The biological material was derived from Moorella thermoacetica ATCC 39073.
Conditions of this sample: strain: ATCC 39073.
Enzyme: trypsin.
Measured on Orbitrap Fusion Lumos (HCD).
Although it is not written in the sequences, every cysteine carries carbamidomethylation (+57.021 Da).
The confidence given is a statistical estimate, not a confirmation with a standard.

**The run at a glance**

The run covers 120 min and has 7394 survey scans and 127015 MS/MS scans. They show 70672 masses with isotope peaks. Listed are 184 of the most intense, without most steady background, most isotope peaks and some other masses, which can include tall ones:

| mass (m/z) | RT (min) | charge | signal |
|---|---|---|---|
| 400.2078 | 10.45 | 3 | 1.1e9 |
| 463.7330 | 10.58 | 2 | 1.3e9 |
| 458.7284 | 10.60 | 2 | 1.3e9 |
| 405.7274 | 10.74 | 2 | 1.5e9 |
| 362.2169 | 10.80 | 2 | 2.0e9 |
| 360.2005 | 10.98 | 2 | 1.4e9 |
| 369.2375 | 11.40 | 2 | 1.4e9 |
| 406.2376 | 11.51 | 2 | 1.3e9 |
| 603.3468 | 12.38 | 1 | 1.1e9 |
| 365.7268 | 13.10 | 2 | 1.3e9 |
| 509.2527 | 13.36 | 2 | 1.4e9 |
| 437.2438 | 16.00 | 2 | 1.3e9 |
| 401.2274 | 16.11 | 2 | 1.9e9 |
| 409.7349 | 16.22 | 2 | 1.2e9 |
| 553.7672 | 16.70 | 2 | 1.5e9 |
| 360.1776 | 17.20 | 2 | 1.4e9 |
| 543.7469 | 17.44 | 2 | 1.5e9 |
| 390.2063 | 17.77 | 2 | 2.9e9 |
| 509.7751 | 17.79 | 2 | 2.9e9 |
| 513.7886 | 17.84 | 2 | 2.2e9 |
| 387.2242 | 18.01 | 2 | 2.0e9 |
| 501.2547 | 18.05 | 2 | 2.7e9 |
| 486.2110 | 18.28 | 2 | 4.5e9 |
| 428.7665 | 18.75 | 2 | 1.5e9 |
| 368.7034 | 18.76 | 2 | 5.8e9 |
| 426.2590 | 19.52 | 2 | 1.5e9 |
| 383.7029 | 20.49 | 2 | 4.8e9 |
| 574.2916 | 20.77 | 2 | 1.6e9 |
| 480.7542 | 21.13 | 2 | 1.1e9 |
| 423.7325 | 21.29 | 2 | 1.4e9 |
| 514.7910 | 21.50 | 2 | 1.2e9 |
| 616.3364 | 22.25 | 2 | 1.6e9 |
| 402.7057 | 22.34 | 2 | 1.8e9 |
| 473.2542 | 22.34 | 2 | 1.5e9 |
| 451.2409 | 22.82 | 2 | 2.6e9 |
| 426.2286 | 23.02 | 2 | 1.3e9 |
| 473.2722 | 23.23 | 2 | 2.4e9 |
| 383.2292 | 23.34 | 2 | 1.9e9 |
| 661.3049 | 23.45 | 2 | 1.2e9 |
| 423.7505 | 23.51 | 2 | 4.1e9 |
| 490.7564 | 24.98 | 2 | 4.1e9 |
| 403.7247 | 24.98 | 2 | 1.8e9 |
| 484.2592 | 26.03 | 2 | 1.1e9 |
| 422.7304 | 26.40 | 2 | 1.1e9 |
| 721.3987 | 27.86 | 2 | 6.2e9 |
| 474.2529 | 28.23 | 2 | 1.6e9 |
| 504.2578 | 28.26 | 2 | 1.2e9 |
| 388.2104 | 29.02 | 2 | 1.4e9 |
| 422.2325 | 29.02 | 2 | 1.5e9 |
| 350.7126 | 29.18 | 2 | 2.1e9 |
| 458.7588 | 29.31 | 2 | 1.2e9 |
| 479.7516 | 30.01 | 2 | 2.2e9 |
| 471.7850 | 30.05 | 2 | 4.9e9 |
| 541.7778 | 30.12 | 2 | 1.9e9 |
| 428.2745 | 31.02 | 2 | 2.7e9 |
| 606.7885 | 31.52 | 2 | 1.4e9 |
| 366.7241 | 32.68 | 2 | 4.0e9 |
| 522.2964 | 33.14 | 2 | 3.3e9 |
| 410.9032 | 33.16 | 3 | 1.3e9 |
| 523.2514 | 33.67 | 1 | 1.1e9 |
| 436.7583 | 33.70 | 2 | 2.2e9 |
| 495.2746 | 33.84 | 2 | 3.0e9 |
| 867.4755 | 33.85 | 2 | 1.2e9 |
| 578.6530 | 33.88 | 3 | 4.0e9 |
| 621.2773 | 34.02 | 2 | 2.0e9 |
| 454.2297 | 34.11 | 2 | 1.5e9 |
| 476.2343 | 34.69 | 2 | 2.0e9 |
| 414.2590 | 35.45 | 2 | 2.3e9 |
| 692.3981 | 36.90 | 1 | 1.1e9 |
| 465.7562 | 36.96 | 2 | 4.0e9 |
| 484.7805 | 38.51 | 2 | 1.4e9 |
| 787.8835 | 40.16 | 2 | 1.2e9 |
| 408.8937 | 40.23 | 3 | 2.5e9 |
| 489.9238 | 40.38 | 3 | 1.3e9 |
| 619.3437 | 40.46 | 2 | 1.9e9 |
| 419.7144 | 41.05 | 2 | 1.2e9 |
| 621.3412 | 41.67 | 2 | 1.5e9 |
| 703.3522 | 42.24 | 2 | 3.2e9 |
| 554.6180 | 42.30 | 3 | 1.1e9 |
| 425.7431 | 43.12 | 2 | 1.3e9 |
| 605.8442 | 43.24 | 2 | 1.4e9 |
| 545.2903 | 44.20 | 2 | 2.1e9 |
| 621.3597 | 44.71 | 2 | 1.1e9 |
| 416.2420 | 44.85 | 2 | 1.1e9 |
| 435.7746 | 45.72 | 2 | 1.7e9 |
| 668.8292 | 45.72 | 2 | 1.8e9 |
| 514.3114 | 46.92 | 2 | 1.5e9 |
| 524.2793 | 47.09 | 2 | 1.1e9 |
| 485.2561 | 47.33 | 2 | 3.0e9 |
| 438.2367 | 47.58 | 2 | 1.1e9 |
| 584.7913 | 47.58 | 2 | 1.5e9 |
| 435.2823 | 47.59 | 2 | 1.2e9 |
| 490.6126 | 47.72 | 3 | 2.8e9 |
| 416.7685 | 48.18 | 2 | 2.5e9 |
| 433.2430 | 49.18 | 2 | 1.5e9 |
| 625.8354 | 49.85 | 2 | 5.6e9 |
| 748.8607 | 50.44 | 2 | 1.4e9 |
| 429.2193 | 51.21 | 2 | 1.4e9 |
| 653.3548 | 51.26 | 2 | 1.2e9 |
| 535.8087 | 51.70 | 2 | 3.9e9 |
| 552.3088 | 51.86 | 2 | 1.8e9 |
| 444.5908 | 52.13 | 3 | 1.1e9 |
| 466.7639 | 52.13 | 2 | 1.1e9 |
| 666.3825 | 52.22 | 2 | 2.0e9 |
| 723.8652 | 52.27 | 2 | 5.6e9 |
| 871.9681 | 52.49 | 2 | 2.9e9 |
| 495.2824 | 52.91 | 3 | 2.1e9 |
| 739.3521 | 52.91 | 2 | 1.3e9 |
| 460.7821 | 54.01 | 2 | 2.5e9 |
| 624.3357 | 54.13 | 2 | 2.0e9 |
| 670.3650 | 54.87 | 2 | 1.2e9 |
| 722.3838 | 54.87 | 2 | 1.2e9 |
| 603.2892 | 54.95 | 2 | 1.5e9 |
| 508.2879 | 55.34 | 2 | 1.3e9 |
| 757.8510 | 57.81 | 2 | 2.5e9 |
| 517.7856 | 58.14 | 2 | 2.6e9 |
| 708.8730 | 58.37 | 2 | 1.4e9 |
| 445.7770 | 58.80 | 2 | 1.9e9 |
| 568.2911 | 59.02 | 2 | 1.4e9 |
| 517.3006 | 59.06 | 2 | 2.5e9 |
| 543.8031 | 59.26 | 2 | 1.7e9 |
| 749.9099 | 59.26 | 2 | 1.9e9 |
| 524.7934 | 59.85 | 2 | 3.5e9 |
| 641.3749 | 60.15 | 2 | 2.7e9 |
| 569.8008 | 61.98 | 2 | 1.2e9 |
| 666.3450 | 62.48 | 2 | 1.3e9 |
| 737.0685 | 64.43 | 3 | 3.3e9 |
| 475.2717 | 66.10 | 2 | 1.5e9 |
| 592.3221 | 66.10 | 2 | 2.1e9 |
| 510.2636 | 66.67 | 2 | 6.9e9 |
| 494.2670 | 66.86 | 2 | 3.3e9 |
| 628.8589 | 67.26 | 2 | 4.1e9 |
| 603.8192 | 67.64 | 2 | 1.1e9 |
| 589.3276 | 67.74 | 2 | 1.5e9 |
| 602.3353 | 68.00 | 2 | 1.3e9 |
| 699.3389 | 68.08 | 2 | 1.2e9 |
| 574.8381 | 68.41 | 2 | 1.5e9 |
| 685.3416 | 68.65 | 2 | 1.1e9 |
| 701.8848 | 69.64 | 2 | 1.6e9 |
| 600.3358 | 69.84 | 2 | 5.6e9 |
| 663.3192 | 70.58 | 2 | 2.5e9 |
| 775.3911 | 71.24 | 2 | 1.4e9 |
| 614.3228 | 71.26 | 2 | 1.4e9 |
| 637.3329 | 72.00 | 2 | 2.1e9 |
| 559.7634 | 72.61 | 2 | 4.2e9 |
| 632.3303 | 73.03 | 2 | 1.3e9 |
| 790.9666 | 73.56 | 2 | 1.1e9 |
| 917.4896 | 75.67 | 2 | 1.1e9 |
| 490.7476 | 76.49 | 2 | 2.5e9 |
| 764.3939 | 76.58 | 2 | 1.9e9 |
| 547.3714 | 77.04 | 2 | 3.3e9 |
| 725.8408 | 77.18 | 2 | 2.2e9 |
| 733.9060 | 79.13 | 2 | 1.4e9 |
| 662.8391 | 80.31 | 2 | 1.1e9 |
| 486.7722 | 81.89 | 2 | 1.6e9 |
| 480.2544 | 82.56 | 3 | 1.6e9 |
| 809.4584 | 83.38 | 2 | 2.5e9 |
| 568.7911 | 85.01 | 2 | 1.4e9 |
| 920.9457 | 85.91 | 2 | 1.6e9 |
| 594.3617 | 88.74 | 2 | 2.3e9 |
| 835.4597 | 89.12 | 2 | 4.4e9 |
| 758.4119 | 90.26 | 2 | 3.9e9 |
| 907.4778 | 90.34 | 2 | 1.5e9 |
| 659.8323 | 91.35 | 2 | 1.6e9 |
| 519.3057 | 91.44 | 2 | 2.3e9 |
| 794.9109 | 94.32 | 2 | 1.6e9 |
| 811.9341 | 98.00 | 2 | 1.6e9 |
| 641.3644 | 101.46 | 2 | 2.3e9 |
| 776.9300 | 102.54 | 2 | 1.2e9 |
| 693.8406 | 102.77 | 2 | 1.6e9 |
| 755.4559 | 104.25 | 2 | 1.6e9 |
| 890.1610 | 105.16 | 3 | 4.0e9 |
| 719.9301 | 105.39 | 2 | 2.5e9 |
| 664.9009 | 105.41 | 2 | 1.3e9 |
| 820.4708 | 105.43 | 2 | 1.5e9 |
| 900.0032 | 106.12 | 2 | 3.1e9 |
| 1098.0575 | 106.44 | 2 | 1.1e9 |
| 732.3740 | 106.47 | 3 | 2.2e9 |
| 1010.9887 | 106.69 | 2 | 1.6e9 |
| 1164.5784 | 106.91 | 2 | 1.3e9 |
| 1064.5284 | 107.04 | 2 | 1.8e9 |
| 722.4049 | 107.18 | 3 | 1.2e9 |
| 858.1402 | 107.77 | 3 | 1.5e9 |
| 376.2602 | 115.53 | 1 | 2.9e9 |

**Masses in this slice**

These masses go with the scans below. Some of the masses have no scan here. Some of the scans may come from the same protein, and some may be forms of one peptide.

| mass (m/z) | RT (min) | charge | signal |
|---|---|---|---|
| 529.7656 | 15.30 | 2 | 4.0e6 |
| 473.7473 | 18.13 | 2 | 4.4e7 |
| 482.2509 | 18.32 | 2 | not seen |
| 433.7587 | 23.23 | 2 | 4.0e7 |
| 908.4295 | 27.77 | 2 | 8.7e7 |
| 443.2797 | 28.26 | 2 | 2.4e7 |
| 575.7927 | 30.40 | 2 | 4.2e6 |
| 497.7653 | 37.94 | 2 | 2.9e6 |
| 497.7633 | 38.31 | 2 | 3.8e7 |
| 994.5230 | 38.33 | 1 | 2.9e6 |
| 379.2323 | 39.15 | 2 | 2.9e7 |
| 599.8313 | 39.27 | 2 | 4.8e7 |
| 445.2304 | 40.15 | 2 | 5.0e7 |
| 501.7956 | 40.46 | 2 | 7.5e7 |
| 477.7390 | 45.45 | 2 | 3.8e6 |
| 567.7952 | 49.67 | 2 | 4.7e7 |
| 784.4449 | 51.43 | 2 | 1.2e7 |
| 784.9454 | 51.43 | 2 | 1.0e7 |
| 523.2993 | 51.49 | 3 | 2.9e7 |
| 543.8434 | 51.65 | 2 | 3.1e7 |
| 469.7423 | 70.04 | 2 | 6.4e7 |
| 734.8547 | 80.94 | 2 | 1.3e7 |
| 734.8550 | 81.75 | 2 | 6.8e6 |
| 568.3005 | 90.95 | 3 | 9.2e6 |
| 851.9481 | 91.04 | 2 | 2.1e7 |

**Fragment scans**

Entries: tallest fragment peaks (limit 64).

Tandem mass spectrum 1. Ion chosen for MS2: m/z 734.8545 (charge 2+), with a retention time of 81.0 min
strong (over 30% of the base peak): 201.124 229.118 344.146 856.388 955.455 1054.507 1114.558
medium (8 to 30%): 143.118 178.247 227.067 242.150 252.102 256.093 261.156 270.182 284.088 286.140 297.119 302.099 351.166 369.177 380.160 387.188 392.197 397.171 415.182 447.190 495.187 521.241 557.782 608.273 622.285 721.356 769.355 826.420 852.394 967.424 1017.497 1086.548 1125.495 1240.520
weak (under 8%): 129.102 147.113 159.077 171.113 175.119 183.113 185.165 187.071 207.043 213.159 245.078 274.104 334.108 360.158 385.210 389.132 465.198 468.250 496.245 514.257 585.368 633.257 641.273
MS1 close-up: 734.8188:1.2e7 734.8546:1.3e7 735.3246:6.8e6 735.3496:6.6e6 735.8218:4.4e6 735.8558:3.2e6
What each peak is: 147.113 is y1; 261.156 is y2; 392.197 is y3; 521.241 is y4; 622.285 is y5; 769.355 is y6; 856.388 is y7; 955.455 is y8; 245.078 is b2; 302.099 is b3; 415.182 is b4; 129.102 is y1-18; 227.067 is b2-18; 284.088 is b3-18; 397.171 is b4-18; 496.245 is b5-18; 274.104 is a3; 387.188 is a4; 270.182 is internal GLV; 286.140 is internal DGL; 385.210 is internal DGLV; 465.198 is internal SFTE
Putative IDs: {"EDGLVVSFTEMNK": "very strong, 99%"}
From: FAD linked oxidase-like protein (Moth_2308, Q2RG44)

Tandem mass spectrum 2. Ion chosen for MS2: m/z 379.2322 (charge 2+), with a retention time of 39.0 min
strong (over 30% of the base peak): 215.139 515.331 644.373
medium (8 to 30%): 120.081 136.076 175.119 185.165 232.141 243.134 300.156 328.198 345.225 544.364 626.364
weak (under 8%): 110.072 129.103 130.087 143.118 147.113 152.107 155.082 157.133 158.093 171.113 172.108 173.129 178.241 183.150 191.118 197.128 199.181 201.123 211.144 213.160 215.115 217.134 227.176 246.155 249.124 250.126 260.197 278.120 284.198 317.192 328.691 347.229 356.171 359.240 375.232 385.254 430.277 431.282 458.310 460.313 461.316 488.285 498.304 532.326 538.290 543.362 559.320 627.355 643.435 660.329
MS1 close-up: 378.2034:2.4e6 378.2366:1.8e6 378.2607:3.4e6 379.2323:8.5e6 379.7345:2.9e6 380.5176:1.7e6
What each peak is: 175.119 is y1; 232.141 is y2; 345.225 is y3; 458.310 is y4; 515.331 is y5; 644.373 is y6; 243.134 is b2; 300.156 is b3; 158.093 is y1-17; 215.115 is y2-17; 328.198 is y3-17; 498.304 is y5-17; 626.364 is y6-18; 215.139 is a2; 143.118 is internal GI-28; 171.113 is internal GI; 199.181 is internal IL-28; 227.176 is internal IL; 284.198 is internal GIL
Putative IDs: {"LEGILGR": "very strong, 99%"}
From: FAD linked oxidase-like protein (Moth_2308, Q2RG44)

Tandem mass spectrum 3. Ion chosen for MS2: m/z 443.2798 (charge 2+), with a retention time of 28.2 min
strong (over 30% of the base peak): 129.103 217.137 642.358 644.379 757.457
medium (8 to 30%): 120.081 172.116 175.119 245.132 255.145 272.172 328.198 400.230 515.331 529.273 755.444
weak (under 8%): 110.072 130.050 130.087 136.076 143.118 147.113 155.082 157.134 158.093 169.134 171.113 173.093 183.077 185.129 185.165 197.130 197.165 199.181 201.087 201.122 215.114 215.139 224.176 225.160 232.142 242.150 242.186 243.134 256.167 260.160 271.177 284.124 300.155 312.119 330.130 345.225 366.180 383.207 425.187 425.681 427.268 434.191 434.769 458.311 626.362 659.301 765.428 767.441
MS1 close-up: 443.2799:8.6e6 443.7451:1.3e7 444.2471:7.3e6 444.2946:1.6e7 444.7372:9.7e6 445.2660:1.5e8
Against scan 2, this peptide measures about 128.10 Da heavier. Shared peaks include scan 2's y1, y2, y3, y4, y5 and y6.
What each peak is: 175.119 is y1; 232.142 is y2; 345.225 is y3; 458.311 is y4; 515.331 is y5; 644.379 is y6; 757.457 is y7; 242.186 is b2; 158.093 is y1-17; 215.114 is y2-17; 328.198 is y3-17; 626.362 is y6-18; 224.176 is b2-18; 225.160 is b2-17; 434.769 is precursor-17(2+); 300.155 is internal LEG
Putative IDs: {"KLEGILGR": "very strong, 99%"}
From: FAD linked oxidase-like protein (Moth_2308, Q2RG44)
Likely co-fragmented peptide: MIIEQPR/2 at m/z 443.74, with 245.132 is b2; 272.172 is y2; 400.230 is y3; 529.273 is y4; 642.358 is y5; 755.444 is y6

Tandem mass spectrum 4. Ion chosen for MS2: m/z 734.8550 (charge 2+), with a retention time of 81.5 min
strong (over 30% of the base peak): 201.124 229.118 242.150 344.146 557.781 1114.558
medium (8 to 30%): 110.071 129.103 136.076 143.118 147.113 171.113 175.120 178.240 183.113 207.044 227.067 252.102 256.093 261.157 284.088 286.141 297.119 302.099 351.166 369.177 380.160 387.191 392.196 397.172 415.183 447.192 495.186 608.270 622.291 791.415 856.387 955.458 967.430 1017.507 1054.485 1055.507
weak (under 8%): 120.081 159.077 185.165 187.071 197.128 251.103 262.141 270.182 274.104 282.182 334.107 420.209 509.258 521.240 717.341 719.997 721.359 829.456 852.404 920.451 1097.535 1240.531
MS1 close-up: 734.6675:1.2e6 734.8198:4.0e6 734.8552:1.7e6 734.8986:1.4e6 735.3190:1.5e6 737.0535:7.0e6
Same precursor as scan 1. Shared peaks include that scan's b4, y1, y2, y3, y4, y5, y7 and y8.
What each peak is: 147.113 is y1; 261.157 is y2; 392.196 is y3; 521.240 is y4; 622.291 is y5; 856.387 is y7; 955.458 is y8; 302.099 is b3; 415.183 is b4; 129.103 is y1-18; 227.067 is b2-18; 284.088 is b3-18; 397.172 is b4-18; 274.104 is a3; 387.191 is a4; 120.081 is F immonium
Putative IDs: {"EDGLVVSFTEMNK": "very strong, 99%"}
From: FAD linked oxidase-like protein (Moth_2308, Q2RG44)

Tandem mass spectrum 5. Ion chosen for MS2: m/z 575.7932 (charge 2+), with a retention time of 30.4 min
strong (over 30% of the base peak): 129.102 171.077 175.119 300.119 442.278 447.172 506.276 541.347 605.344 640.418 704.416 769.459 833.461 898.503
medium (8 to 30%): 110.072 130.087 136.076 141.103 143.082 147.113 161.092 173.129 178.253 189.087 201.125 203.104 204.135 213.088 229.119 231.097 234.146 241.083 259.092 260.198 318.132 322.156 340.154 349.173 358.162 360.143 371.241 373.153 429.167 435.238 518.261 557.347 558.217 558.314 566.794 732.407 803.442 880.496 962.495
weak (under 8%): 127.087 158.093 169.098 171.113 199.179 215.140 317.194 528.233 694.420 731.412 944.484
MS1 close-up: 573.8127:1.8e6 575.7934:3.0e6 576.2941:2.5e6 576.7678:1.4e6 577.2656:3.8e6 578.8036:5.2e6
What each peak is: 175.119 is y1; 322.156 is y2; 435.238 is y3; 506.276 is y4; 605.344 is y5; 704.416 is y6; 833.461 is y7; 962.495 is y8; 189.087 is b2; 318.132 is b3; 447.172 is b4; 158.093 is y1-17; 371.241 is y3-64; 442.278 is y4-64; 541.347 is y5-64; 640.418 is y6-64; 769.459 is y7-64; 898.503 is y8-64; 944.484 is y8-18; 171.077 is b2-18; 300.119 is b3-18; 429.167 is b4-18; 528.233 is b5-18; 161.092 is a2; 171.113 is internal VA; 201.125 is internal EV-28; 203.104 is internal TE-28; 213.088 is internal TE-18; 229.119 is internal EV; 231.097 is internal TE; 241.083 is internal EE-18; 259.092 is internal EE; 358.162 is internal EEV; 360.143 is internal TEE
Putative IDs: {"STEEVVAIM(ox)R": "very strong, 99%"}
From: FAD linked oxidase-like protein (Moth_2308, Q2RG44)

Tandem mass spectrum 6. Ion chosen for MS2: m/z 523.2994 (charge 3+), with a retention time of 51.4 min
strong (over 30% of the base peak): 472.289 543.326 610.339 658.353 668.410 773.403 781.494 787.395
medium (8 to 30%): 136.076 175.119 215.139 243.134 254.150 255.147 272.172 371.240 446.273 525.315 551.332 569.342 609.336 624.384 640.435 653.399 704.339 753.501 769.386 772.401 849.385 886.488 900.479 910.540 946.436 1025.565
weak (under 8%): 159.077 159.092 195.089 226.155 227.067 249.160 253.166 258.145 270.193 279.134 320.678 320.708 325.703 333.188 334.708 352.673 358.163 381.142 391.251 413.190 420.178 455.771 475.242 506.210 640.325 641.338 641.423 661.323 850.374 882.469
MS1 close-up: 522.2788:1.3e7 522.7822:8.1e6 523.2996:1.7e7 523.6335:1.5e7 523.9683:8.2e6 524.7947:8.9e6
What each peak is: 175.119 is y1; 272.172 is y2; 371.240 is y3; 472.289 is y4; 543.326 is y5; 658.353 is y6; 787.395 is y7; 900.479 is y8; 270.193 is b2; 569.342 is b5; 668.410 is b6; 334.708 is b6(2+); 781.494 is b7; 391.251 is b7(2+); 910.540 is b8; 455.771 is b8(2+); 1025.565 is b9; 255.147 is y2-17; 525.315 is y5-18; 320.678 is y6-18(2+); 769.386 is y7-18; 882.469 is y8-18; 253.166 is b2-17; 551.332 is b5-18; 325.703 is b6-18(2+); 753.501 is a7; 215.139 is internal LE-28; 243.134 is internal LE; 358.163 is internal LED
Putative IDs: {"LRPTTVLEDATVPR": "very strong, 99%"}
From: FAD linked oxidase-like protein (Moth_2308, Q2RG44)
Likely co-fragmented peptide: GTIYYLTGR/2 at m/z 522.28, with 159.077 is b2; 333.188 is y3; 446.273 is y4; 609.336 is y5; 772.401 is y6

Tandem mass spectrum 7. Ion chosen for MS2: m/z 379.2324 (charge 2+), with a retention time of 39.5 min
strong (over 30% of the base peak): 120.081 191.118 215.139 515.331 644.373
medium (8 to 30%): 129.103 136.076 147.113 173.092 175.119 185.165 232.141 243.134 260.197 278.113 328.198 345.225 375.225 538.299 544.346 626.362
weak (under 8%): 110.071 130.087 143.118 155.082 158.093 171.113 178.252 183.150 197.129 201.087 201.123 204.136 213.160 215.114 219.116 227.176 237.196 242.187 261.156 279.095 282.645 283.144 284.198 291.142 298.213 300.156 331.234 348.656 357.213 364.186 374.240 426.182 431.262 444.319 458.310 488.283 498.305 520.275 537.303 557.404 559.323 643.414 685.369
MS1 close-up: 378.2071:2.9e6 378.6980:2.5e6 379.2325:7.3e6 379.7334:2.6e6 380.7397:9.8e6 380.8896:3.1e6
The same precursor as scan 2 and at about the same time. Shared peaks include that scan's b2, b3, y1, y2, y3, y4, y5 and y6.
What each peak is: 175.119 is y1; 232.141 is y2; 345.225 is y3; 458.310 is y4; 515.331 is y5; 644.373 is y6; 243.134 is b2; 300.156 is b3; 158.093 is y1-17; 215.114 is y2-17; 328.198 is y3-17; 498.305 is y5-17; 626.362 is y6-18; 215.139 is a2; 143.118 is internal GI-28; 171.113 is internal GI; 227.176 is internal IL; 284.198 is internal GIL
Putative IDs: {"LEGILGR": "very strong, 99%"}
From: FAD linked oxidase-like protein (Moth_2308, Q2RG44)

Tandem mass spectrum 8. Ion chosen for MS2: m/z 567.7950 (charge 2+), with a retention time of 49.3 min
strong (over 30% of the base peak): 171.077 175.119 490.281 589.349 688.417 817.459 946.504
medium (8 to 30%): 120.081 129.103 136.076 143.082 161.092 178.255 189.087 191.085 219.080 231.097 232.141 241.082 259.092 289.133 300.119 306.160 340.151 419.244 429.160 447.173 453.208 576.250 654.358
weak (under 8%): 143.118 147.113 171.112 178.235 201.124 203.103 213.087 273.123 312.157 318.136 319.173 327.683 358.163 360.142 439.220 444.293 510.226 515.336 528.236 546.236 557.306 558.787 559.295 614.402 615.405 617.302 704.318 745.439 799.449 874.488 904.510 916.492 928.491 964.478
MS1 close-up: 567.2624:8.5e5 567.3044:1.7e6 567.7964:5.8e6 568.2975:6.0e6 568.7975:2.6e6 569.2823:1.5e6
Relative to scan 5, this peptide measures about 16.00 Da lighter. The peaks in common include that scan's b2, b4 and y1. Shifted by that mass: that scan's y2 to 306.160, y3 to 419.244, y4 to 490.281, y5 to 589.349, y6 to 688.417.
What each peak is: 175.119 is y1; 306.160 is y2; 419.244 is y3; 490.281 is y4; 589.349 is y5; 688.417 is y6; 817.459 is y7; 946.504 is y8; 189.087 is b2; 447.173 is b4; 546.236 is b5; 289.133 is y2-17; 799.449 is y7-18; 928.491 is y8-18; 171.077 is b2-18; 300.119 is b3-18; 429.160 is b4-18; 528.236 is b5-18; 161.092 is a2; 558.787 is precursor-18(2+); 143.118 is internal VA-28; 171.112 is internal VA; 203.103 is internal TE-28; 213.087 is internal TE-18; 231.097 is internal TE; 241.082 is internal EE-18; 259.092 is internal EE; 340.151 is internal EEV-18; 358.163 is internal EEV; 360.142 is internal TEE
Putative IDs: {"STEEVVAIMR": "very strong, 99%"}
From: FAD linked oxidase-like protein (Moth_2308, Q2RG44)

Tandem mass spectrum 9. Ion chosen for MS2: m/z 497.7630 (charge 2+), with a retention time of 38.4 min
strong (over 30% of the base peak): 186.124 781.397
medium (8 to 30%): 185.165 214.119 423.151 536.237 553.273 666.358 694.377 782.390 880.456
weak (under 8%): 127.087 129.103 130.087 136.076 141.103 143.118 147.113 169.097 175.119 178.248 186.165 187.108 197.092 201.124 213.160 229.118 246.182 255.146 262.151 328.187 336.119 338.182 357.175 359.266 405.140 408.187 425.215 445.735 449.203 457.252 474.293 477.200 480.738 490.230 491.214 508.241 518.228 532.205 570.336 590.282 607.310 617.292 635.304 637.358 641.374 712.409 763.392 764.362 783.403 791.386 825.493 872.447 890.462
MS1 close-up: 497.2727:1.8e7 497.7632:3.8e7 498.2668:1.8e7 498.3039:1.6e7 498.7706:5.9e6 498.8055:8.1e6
What each peak is: 147.113 is y1; 246.182 is y2; 359.266 is y3; 474.293 is y4; 637.358 is y5; 694.377 is y6; 214.119 is b2; 129.103 is y1-18; 130.087 is y1-17; 763.392 is y7-18; 197.092 is b2-17; 186.124 is a2; 169.097 is internal VS-18; 187.108 is internal VS; 201.124 is internal DL-28; 229.118 is internal DL; 336.119 is internal GYD; 423.151 is internal SGYD; 449.203 is internal GYDL; 136.076 is Y immonium
Putative IDs: {"NVSGYDLVK": "very strong, 99%"}
From: FAD linked oxidase-like protein (Moth_2308, Q2RG44)
Likely co-fragmented peptide: LVDIQYSR/2 at m/z 497.27, with 175.119 is y1; 213.160 is b2; 262.151 is y2; 328.187 is b3; 425.215 is y3; 553.273 is y4; 666.358 is y5; 880.456 is y7

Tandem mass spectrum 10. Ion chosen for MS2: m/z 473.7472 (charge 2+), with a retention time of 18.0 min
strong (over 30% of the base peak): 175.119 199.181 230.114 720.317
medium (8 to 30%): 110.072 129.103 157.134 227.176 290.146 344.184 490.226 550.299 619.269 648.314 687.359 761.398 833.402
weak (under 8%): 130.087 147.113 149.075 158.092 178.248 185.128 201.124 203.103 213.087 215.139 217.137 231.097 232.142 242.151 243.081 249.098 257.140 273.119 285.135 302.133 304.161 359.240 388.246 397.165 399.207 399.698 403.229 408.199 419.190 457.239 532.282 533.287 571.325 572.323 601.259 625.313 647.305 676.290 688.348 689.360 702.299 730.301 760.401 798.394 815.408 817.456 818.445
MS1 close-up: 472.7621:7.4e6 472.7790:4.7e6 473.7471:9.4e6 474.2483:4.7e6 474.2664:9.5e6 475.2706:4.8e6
What each peak is: 175.119 is y1; 290.146 is y2; 419.190 is y3; 490.226 is y4; 619.269 is y5; 720.317 is y6; 833.402 is y7; 227.176 is b2; 158.092 is y1-17; 273.119 is y2-17; 601.259 is y5-18; 408.199 is y7-18(2+); 199.181 is a2; 203.103 is internal TE-28; 213.087 is internal TE-18; 215.139 is internal IT; 231.097 is internal TE; 302.133 is internal TEA; 344.184 is internal ITE
Putative IDs: {"LITEAEDR": "very strong, 99%"}
From: FAD linked oxidase-like protein (Moth_2308, Q2RG44)
Likely co-fragmented peptide: MQHFIDR/2 at m/z 473.73, with 397.165 is b3; 403.229 is y3; 550.299 is y4; 687.359 is y5

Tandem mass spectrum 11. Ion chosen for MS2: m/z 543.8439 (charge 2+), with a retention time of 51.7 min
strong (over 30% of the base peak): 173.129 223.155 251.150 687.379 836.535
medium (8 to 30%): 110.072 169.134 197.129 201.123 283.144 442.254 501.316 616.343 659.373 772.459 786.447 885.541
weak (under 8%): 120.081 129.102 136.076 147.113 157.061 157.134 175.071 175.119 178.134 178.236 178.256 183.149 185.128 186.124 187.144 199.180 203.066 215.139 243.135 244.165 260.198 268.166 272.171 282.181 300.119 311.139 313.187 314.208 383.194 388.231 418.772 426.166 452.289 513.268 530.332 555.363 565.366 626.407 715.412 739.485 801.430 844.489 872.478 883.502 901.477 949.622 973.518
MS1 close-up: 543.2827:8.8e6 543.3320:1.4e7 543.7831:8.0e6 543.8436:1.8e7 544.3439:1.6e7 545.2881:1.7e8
What each peak is: 175.119 is y1; 272.171 is y2; 555.363 is y5; 626.407 is y6; 739.485 is y7; 836.535 is y8; 418.772 is y8(2+); 949.622 is y9; 251.150 is b2; 223.155 is a2; 282.181 is internal PLA; 452.289 is internal PLAVA; 110.072 is H immonium
Putative IDs: {"HLPLAVALPR": "very strong, 99%"}
From: FAD linked oxidase-like protein (Moth_2308, Q2RG44)
Likely co-fragmented peptide: TVLIENGVLK/2 at m/z 543.33, with 147.113 is y1; 201.123 is b2; 260.198 is y2; 314.208 is b3; 530.332 is y5; 659.373 is y6; 772.459 is y7; 885.541 is y8

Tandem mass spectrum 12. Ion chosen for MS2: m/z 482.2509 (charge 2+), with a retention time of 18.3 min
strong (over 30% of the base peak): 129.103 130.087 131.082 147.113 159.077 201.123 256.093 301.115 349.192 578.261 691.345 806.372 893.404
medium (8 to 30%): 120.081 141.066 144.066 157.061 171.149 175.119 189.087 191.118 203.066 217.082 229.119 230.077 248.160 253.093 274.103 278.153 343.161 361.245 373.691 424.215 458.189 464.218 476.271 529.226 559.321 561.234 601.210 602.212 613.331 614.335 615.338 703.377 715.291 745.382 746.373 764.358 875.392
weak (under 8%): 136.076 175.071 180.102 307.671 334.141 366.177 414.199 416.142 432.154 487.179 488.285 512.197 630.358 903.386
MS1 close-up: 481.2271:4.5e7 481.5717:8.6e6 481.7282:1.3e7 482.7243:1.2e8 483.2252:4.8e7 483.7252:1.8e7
What each peak is: 147.113 is y1; 488.285 is y5; 559.321 is y6; 630.358 is y7; 745.382 is y8; 334.141 is b3; 129.103 is y1-18; 130.087 is y1-17; 201.123 is y2-17; 613.331 is y7-17; 191.118 is a2; 120.081 is F immonium
Putative IDs: {"AFDAAAAQAK": "very strong, 99%"}
From: FAD linked oxidase-like protein (Moth_2308, Q2RG44)

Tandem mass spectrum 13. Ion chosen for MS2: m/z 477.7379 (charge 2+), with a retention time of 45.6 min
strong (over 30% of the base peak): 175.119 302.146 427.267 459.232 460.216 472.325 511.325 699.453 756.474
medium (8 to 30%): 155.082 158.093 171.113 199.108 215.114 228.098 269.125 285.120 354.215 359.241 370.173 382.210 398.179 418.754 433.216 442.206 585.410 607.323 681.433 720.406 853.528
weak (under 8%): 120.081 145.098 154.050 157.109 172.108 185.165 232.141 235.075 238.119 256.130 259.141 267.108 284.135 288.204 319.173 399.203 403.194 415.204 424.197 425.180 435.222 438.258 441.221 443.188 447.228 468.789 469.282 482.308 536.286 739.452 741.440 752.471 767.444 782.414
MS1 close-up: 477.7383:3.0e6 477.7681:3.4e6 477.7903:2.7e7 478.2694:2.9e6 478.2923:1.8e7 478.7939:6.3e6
What each peak is: 175.119 is y1; 536.286 is y4; 607.323 is y5; 720.406 is y6; 235.075 is b2; 157.109 is y1-18; 158.093 is y1-17; 120.081 is F immonium
Putative IDs: {"SM(ox)LAVFDR": "strong, 90%"}
From: FAD linked oxidase-like protein (Moth_2308, Q2RG44)

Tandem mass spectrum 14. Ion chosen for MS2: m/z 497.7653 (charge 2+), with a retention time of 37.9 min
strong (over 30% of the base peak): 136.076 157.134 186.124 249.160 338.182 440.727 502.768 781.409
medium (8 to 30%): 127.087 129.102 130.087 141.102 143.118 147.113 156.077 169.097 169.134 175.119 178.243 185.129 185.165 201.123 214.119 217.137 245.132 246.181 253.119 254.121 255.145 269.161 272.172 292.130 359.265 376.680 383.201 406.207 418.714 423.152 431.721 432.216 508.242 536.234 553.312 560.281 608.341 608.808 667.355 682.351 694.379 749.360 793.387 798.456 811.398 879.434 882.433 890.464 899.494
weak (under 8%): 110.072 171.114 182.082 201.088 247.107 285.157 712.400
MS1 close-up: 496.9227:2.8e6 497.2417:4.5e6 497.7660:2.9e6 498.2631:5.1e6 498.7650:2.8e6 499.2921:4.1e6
Same precursor as scan 9 and at about the same time. The peaks in common include that scan's b2, y1, y2, y3 and y6.
What each peak is: 147.113 is y1; 246.181 is y2; 359.265 is y3; 694.379 is y6; 781.409 is y7; 214.119 is b2; 129.102 is y1-18; 130.087 is y1-17; 186.124 is a2; 423.152 is internal SGYD; 136.076 is Y immonium
Putative IDs: {"NVSGYDLVK": "very strong, 99%"}
From: FAD linked oxidase-like protein (Moth_2308, Q2RG44)

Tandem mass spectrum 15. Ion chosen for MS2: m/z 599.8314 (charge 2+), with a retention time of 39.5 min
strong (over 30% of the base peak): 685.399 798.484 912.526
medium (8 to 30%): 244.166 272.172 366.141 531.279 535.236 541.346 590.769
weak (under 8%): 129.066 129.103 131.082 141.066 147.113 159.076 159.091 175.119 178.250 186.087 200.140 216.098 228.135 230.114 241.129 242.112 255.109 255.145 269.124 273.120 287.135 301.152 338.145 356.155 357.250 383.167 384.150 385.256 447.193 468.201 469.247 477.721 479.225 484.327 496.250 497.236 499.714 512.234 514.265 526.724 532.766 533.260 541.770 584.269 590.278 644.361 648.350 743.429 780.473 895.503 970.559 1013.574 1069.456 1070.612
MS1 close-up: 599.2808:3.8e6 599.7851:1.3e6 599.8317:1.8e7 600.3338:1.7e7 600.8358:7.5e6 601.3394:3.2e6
What each peak is: 175.119 is y1; 272.172 is y2; 385.256 is y3; 484.327 is y4; 541.346 is y5; 685.399 is y7; 798.484 is y8; 912.526 is y9; 1013.574 is y10; 129.066 is b2; 186.087 is b3; 287.135 is b4; 514.265 is b6; 255.145 is y2-17; 780.473 is y8-18; 895.503 is y9-17; 269.124 is b4-18; 383.167 is b5-18; 384.150 is b5-17; 496.250 is b6-18; 497.236 is b6-17; 584.269 is b7-17; 131.082 is internal GT-28; 141.066 is internal GT-18; 159.076 is internal GT; 200.140 is internal NL-28; 216.098 is internal TN; 228.135 is internal NL; 255.109 is internal GTN-18; 273.120 is internal GTN; 301.152 is internal SGGV
Putative IDs: {"GAGTNLSGGVIPR": "very strong, 99%"}
From: FAD linked oxidase-like protein (Moth_2308, Q2RG44)
Likely co-fragmented peptide: TQGGIVLPDTAK/2 at m/z 600.33, with 147.113 is y1; 230.114 is b2; 531.279 is y5; 644.361 is y6; 743.429 is y7; 970.559 is y10

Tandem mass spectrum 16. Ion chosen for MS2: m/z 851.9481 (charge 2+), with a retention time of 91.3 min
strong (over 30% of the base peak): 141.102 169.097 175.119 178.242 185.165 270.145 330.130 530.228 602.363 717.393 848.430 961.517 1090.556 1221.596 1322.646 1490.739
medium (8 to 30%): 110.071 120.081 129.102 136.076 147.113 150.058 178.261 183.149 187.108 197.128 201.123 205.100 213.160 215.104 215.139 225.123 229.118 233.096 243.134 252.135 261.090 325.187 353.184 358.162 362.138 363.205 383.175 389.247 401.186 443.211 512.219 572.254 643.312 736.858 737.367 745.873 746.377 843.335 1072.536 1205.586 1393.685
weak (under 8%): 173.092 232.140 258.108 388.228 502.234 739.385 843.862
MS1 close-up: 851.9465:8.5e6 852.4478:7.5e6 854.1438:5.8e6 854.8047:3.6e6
What each peak is: 175.119 is y1; 389.247 is y3; 602.363 is y5; 717.393 is y6; 848.430 is y7; 961.517 is y8; 1090.556 is y9; 1221.596 is y10; 1322.646 is y11; 1393.685 is y12; 1490.739 is y13; 745.873 is y13(2+); 213.160 is b2; 1072.536 is y9-18; 185.165 is a2; 141.102 is internal PA-28; 169.097 is internal PA; 173.092 is internal AT; 197.128 is internal TI-18; 201.123 is internal VT; 205.100 is internal TM-28; 215.139 is internal TI; 225.123 is internal EI-18; 233.096 is internal TM; 243.134 is internal EI; 252.135 is internal PAT-18; 261.090 is internal ME; 270.145 is internal PAT; 362.138 is internal TME; 401.186 is internal PATM; 530.228 is internal PATME; 643.312 is internal PATMEI; 746.377 is y13(2+) iso1
Putative IDs: {"VIPATMEIMDNVTIR": "very strong, 99%"}
From: FAD linked oxidase-like protein (Moth_2308, Q2RG44)

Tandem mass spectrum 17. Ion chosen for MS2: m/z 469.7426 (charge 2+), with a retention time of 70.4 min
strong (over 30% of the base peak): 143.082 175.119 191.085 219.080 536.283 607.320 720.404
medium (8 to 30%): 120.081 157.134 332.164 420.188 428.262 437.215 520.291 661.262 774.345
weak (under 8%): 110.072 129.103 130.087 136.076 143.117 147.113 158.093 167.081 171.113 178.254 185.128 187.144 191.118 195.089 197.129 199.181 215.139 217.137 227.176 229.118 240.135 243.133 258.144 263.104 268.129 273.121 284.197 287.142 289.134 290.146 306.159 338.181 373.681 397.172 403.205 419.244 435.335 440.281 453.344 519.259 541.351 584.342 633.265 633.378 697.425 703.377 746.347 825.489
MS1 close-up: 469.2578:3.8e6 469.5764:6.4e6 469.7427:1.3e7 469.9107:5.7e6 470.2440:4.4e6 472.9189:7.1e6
Against scan 13, the neutral mass is about 15.99 Da lighter. Recurring here: scan 13's y1, y4, y5 and y6. Shifted by that mass: that scan's b2 to 219.080.
What each peak is: 175.119 is y1; 290.146 is y2; 437.215 is y3; 536.283 is y4; 607.320 is y5; 720.404 is y6; 219.080 is b2; 332.164 is b3; 403.205 is b4; 158.093 is y1-17; 273.121 is y2-17; 420.188 is y3-17; 519.259 is y4-17; 703.377 is y6-17; 191.085 is a2; 143.117 is internal AV-28; 157.134 is internal LA-28; 171.113 is internal AV; 185.128 is internal LA; 263.104 is internal FD; 284.197 is internal LAV; 120.081 is F immonium
Putative IDs: {"SMLAVFDR": "very strong, 99%"}
From: FAD linked oxidase-like protein (Moth_2308, Q2RG44)
Likely co-fragmented peptide: MDREEILTLMR/3 at m/z 469.58, with 306.159 is y2; 419.244 is y3; 520.291 is y4; 633.378 is y5; 661.262 is b5; 774.345 is b6

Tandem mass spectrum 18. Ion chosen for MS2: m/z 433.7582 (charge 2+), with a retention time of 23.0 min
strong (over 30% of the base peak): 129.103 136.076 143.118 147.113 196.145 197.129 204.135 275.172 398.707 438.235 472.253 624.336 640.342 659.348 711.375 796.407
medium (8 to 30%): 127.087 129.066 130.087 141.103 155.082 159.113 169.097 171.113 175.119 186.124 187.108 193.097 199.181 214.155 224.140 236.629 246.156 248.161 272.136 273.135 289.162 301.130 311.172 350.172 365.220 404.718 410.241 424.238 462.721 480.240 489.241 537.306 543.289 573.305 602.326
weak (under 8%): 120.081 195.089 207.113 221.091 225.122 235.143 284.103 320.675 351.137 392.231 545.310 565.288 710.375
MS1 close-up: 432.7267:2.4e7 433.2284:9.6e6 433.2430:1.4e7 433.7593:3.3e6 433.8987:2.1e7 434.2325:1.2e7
What each peak is: 175.119 is y1; 246.156 is y2; 472.253 is y4; 236.629 is y4(2+); 543.289 is y5; 640.342 is y6; 320.675 is y6(2+); 199.181 is a2
Putative IDs: {"LIPAPEAR": "strong, 90%"}
From: FAD linked oxidase-like protein (Moth_2308, Q2RG44)
Likely co-fragmented peptide: QLSVYAGK/2 at m/z 433.24, with 147.113 is y1; 204.135 is y2; 275.172 is y3; 438.235 is y4; 537.306 is y5; 624.336 is y6

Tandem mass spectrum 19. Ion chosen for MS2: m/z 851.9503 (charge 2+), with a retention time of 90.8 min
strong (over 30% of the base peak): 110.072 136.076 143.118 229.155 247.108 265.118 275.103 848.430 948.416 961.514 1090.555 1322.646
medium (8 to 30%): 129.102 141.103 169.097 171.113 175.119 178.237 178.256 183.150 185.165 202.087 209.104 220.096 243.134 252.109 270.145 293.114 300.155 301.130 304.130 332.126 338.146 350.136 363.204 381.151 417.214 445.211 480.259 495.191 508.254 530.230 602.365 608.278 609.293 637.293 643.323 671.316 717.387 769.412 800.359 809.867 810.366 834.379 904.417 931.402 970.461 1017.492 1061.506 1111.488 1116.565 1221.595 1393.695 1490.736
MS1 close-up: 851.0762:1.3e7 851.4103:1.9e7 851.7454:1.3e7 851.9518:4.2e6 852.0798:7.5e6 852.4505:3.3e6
The same precursor as scan 16 and at about the same time. Recurring here: that scan's y5, y6, y7, y8, y9, y10, y11 and y13.
What each peak is: 175.119 is y1; 602.365 is y5; 717.387 is y6; 848.430 is y7; 961.514 is y8; 1090.555 is y9; 1221.595 is y10; 1322.646 is y11; 1490.736 is y13; 185.165 is a2
Putative IDs: {"VIPATMEIMDNVTIR": "very strong, 99%"}
From: FAD linked oxidase-like protein (Moth_2308, Q2RG44)

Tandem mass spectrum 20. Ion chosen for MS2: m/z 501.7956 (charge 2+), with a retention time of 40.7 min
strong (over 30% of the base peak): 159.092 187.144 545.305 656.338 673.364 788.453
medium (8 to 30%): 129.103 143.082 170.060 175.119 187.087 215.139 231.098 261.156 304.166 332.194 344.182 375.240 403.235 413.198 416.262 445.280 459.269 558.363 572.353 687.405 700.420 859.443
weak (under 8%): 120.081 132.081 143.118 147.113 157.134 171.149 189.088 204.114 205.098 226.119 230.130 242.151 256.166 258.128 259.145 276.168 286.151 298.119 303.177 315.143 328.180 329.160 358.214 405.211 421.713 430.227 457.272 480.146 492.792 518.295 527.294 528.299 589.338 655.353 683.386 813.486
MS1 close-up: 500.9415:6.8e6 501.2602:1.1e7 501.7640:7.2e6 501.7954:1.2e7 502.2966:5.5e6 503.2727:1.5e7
What each peak is: 147.113 is y1; 261.156 is y2; 332.194 is y3; 445.280 is y4; 558.363 is y5; 687.405 is y6; 788.453 is y7; 215.139 is b2; 129.103 is y1-18; 187.144 is a2; 492.792 is precursor-18(2+); 344.182 is internal ITE
Putative IDs: {"TITEIIANK": "very strong, 99%"}
From: FAD linked oxidase-like protein (Moth_2308, Q2RG44)
Likely co-fragmented peptide: AAWQELQR/2 at m/z 501.26, with 143.082 is b2; 175.119 is y1; 303.177 is y2; 329.160 is b3; 416.262 is y3; 545.305 is y4; 673.364 is y5; 859.443 is y6

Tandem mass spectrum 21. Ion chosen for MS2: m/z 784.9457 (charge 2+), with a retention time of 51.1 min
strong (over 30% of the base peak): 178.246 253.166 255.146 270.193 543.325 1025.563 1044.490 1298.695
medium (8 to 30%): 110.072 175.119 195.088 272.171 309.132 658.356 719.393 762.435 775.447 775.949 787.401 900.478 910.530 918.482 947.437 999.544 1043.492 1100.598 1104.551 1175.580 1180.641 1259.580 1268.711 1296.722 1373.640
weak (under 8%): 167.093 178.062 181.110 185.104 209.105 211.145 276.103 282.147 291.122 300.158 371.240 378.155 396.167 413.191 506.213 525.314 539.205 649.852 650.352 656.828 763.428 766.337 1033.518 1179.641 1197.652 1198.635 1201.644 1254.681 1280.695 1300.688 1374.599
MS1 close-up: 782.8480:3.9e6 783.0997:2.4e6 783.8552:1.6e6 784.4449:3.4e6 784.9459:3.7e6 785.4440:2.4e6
What each peak is: 175.119 is y1; 272.171 is y2; 371.240 is y3; 543.325 is y5; 658.356 is y6; 787.401 is y7; 900.478 is y8; 999.544 is y9; 1100.598 is y10; 1201.644 is y11; 1298.695 is y12; 649.852 is y12(2+); 270.193 is b2; 910.530 is b8; 1025.563 is b9; 1197.652 is b11; 1296.722 is b12; 255.146 is y2-17; 525.314 is y5-18; 1280.695 is y12-18; 719.393 is y13-17(2+); 253.166 is b2-17; 1179.641 is b11-18; 775.447 is precursor-18(2+); 282.147 is internal PTT-18; 300.158 is internal PTT; 650.352 is y12(2+) iso1; 775.949 is precursor-18(2+) iso1; 1180.641 is b11-18 iso1
Putative IDs: {"LRPTTVLEDATVPR isolated at M+1": "very strong, 99%"}
From: FAD linked oxidase-like protein (Moth_2308, Q2RG44)

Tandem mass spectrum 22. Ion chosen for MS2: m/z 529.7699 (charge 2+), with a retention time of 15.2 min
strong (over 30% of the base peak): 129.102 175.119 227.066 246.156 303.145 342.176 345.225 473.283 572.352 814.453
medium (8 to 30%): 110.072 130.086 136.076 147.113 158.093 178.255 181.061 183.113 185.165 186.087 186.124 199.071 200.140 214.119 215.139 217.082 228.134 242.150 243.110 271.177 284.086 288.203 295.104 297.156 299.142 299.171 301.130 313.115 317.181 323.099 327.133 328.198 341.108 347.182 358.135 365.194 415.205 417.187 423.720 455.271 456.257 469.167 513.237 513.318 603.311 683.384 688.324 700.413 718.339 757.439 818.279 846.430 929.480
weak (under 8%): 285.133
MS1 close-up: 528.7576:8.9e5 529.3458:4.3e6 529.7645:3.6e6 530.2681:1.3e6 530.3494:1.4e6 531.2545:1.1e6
What each peak is: 175.119 is y1; 246.156 is y2; 345.225 is y3; 473.283 is y4; 572.352 is y5; 700.413 is y6; 757.439 is y7; 814.453 is y8; 929.480 is y9; 158.093 is y1-17; 328.198 is y3-17; 455.271 is y4-18; 456.257 is y4-17; 683.384 is y6-17; 227.066 is b2-18; 284.086 is b3-18; 341.108 is b4-18; 469.167 is b5-18; 217.082 is a2; 186.087 is internal GQ; 200.140 is internal QV-28; 228.134 is internal QV; 243.110 is internal GGQ; 299.171 is internal QVA; 342.176 is internal GGQV; 358.135 is internal N(deam)GGQ
Putative IDs: {"EN(deam)GGQVQVAR": "strong, 90%"}
From: FAD linked oxidase-like protein (Moth_2308, Q2RG44)

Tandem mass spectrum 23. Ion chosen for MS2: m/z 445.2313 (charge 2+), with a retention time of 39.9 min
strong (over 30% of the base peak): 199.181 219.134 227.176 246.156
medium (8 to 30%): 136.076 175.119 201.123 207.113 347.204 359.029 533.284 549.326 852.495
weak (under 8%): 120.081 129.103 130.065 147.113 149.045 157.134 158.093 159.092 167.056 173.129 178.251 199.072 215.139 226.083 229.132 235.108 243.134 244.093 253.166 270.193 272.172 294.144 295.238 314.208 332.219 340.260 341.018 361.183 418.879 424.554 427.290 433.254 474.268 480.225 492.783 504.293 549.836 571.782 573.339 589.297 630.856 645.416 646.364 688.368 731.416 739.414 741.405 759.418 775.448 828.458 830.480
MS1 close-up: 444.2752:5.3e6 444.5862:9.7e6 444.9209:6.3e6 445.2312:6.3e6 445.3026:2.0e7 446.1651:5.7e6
What each peak is: 175.119 is y1; 246.156 is y2; 347.204 is y3; 533.284 is y4; 646.364 is y5; 244.093 is b2; 158.093 is y1-17; 229.132 is y2-17; 226.083 is b2-18; 159.092 is W immonium
Putative IDs: {"ENLWTAR": "very strong, 98%"}
From: FAD linked oxidase-like protein (Moth_2308, Q2RG44)

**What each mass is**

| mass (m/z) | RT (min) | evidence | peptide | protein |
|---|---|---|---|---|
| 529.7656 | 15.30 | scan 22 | EN(deam)GGQVQVAR | FAD linked oxidase-like protein (Q2RG44) |
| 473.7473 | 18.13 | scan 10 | LITEAEDR | FAD linked oxidase-like protein (Q2RG44) |
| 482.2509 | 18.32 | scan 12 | AFDAAAAQAK | FAD linked oxidase-like protein (Q2RG44) |
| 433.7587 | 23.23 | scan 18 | LIPAPEAR | FAD linked oxidase-like protein (Q2RG44) |
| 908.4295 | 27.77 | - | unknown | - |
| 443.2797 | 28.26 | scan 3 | KLEGILGR | FAD linked oxidase-like protein (Q2RG44) |
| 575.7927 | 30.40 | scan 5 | STEEVVAIM(ox)R | FAD linked oxidase-like protein (Q2RG44) |
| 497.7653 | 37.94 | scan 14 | NVSGYDLVK | FAD linked oxidase-like protein (Q2RG44) |
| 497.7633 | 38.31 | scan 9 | NVSGYDLVK | FAD linked oxidase-like protein (Q2RG44) |
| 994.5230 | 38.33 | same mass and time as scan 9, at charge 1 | NVSGYDLVK | FAD linked oxidase-like protein (Q2RG44) |
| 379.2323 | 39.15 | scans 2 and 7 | LEGILGR | FAD linked oxidase-like protein (Q2RG44) |
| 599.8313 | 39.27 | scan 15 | GAGTNLSGGVIPR | FAD linked oxidase-like protein (Q2RG44) |
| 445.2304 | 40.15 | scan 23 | ENLWTAR | FAD linked oxidase-like protein (Q2RG44) |
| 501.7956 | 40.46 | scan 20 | TITEIIANK | FAD linked oxidase-like protein (Q2RG44) |
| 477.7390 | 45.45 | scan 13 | SM(ox)LAVFDR | FAD linked oxidase-like protein (Q2RG44) |
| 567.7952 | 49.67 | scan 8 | STEEVVAIMR | FAD linked oxidase-like protein (Q2RG44) |
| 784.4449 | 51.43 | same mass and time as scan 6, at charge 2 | LRPTTVLEDATVPR | FAD linked oxidase-like protein (Q2RG44) |
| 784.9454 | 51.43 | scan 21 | LRPTTVLEDATVPR isolated at M+1 | FAD linked oxidase-like protein (Q2RG44) |
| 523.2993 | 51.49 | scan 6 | LRPTTVLEDATVPR | FAD linked oxidase-like protein (Q2RG44) |
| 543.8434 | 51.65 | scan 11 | HLPLAVALPR | FAD linked oxidase-like protein (Q2RG44) |
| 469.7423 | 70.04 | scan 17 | SMLAVFDR | FAD linked oxidase-like protein (Q2RG44) |
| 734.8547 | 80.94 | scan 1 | EDGLVVSFTEMNK | FAD linked oxidase-like protein (Q2RG44) |
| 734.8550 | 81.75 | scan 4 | EDGLVVSFTEMNK | FAD linked oxidase-like protein (Q2RG44) |
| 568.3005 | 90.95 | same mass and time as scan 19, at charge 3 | VIPATMEIMDNVTIR | FAD linked oxidase-like protein (Q2RG44) |
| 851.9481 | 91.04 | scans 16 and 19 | VIPATMEIMDNVTIR | FAD linked oxidase-like protein (Q2RG44) |

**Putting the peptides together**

- Scans 1, 2, 3, 4, 5, 6, 7, 8, 9, 10, 11, 12, 13, 14, 15, 16, 17, 18, 19, 20, 21, 22 and 23: 16 peptides of FAD linked oxidase-like protein (Moth_2308, Q2RG44). These scans cover residues 10-17, 20-27, 31-60, 73-98, 188-196, 215-222, 224-231, 238-261, 303-312, 318-324 and 334-347 of its 466 residues.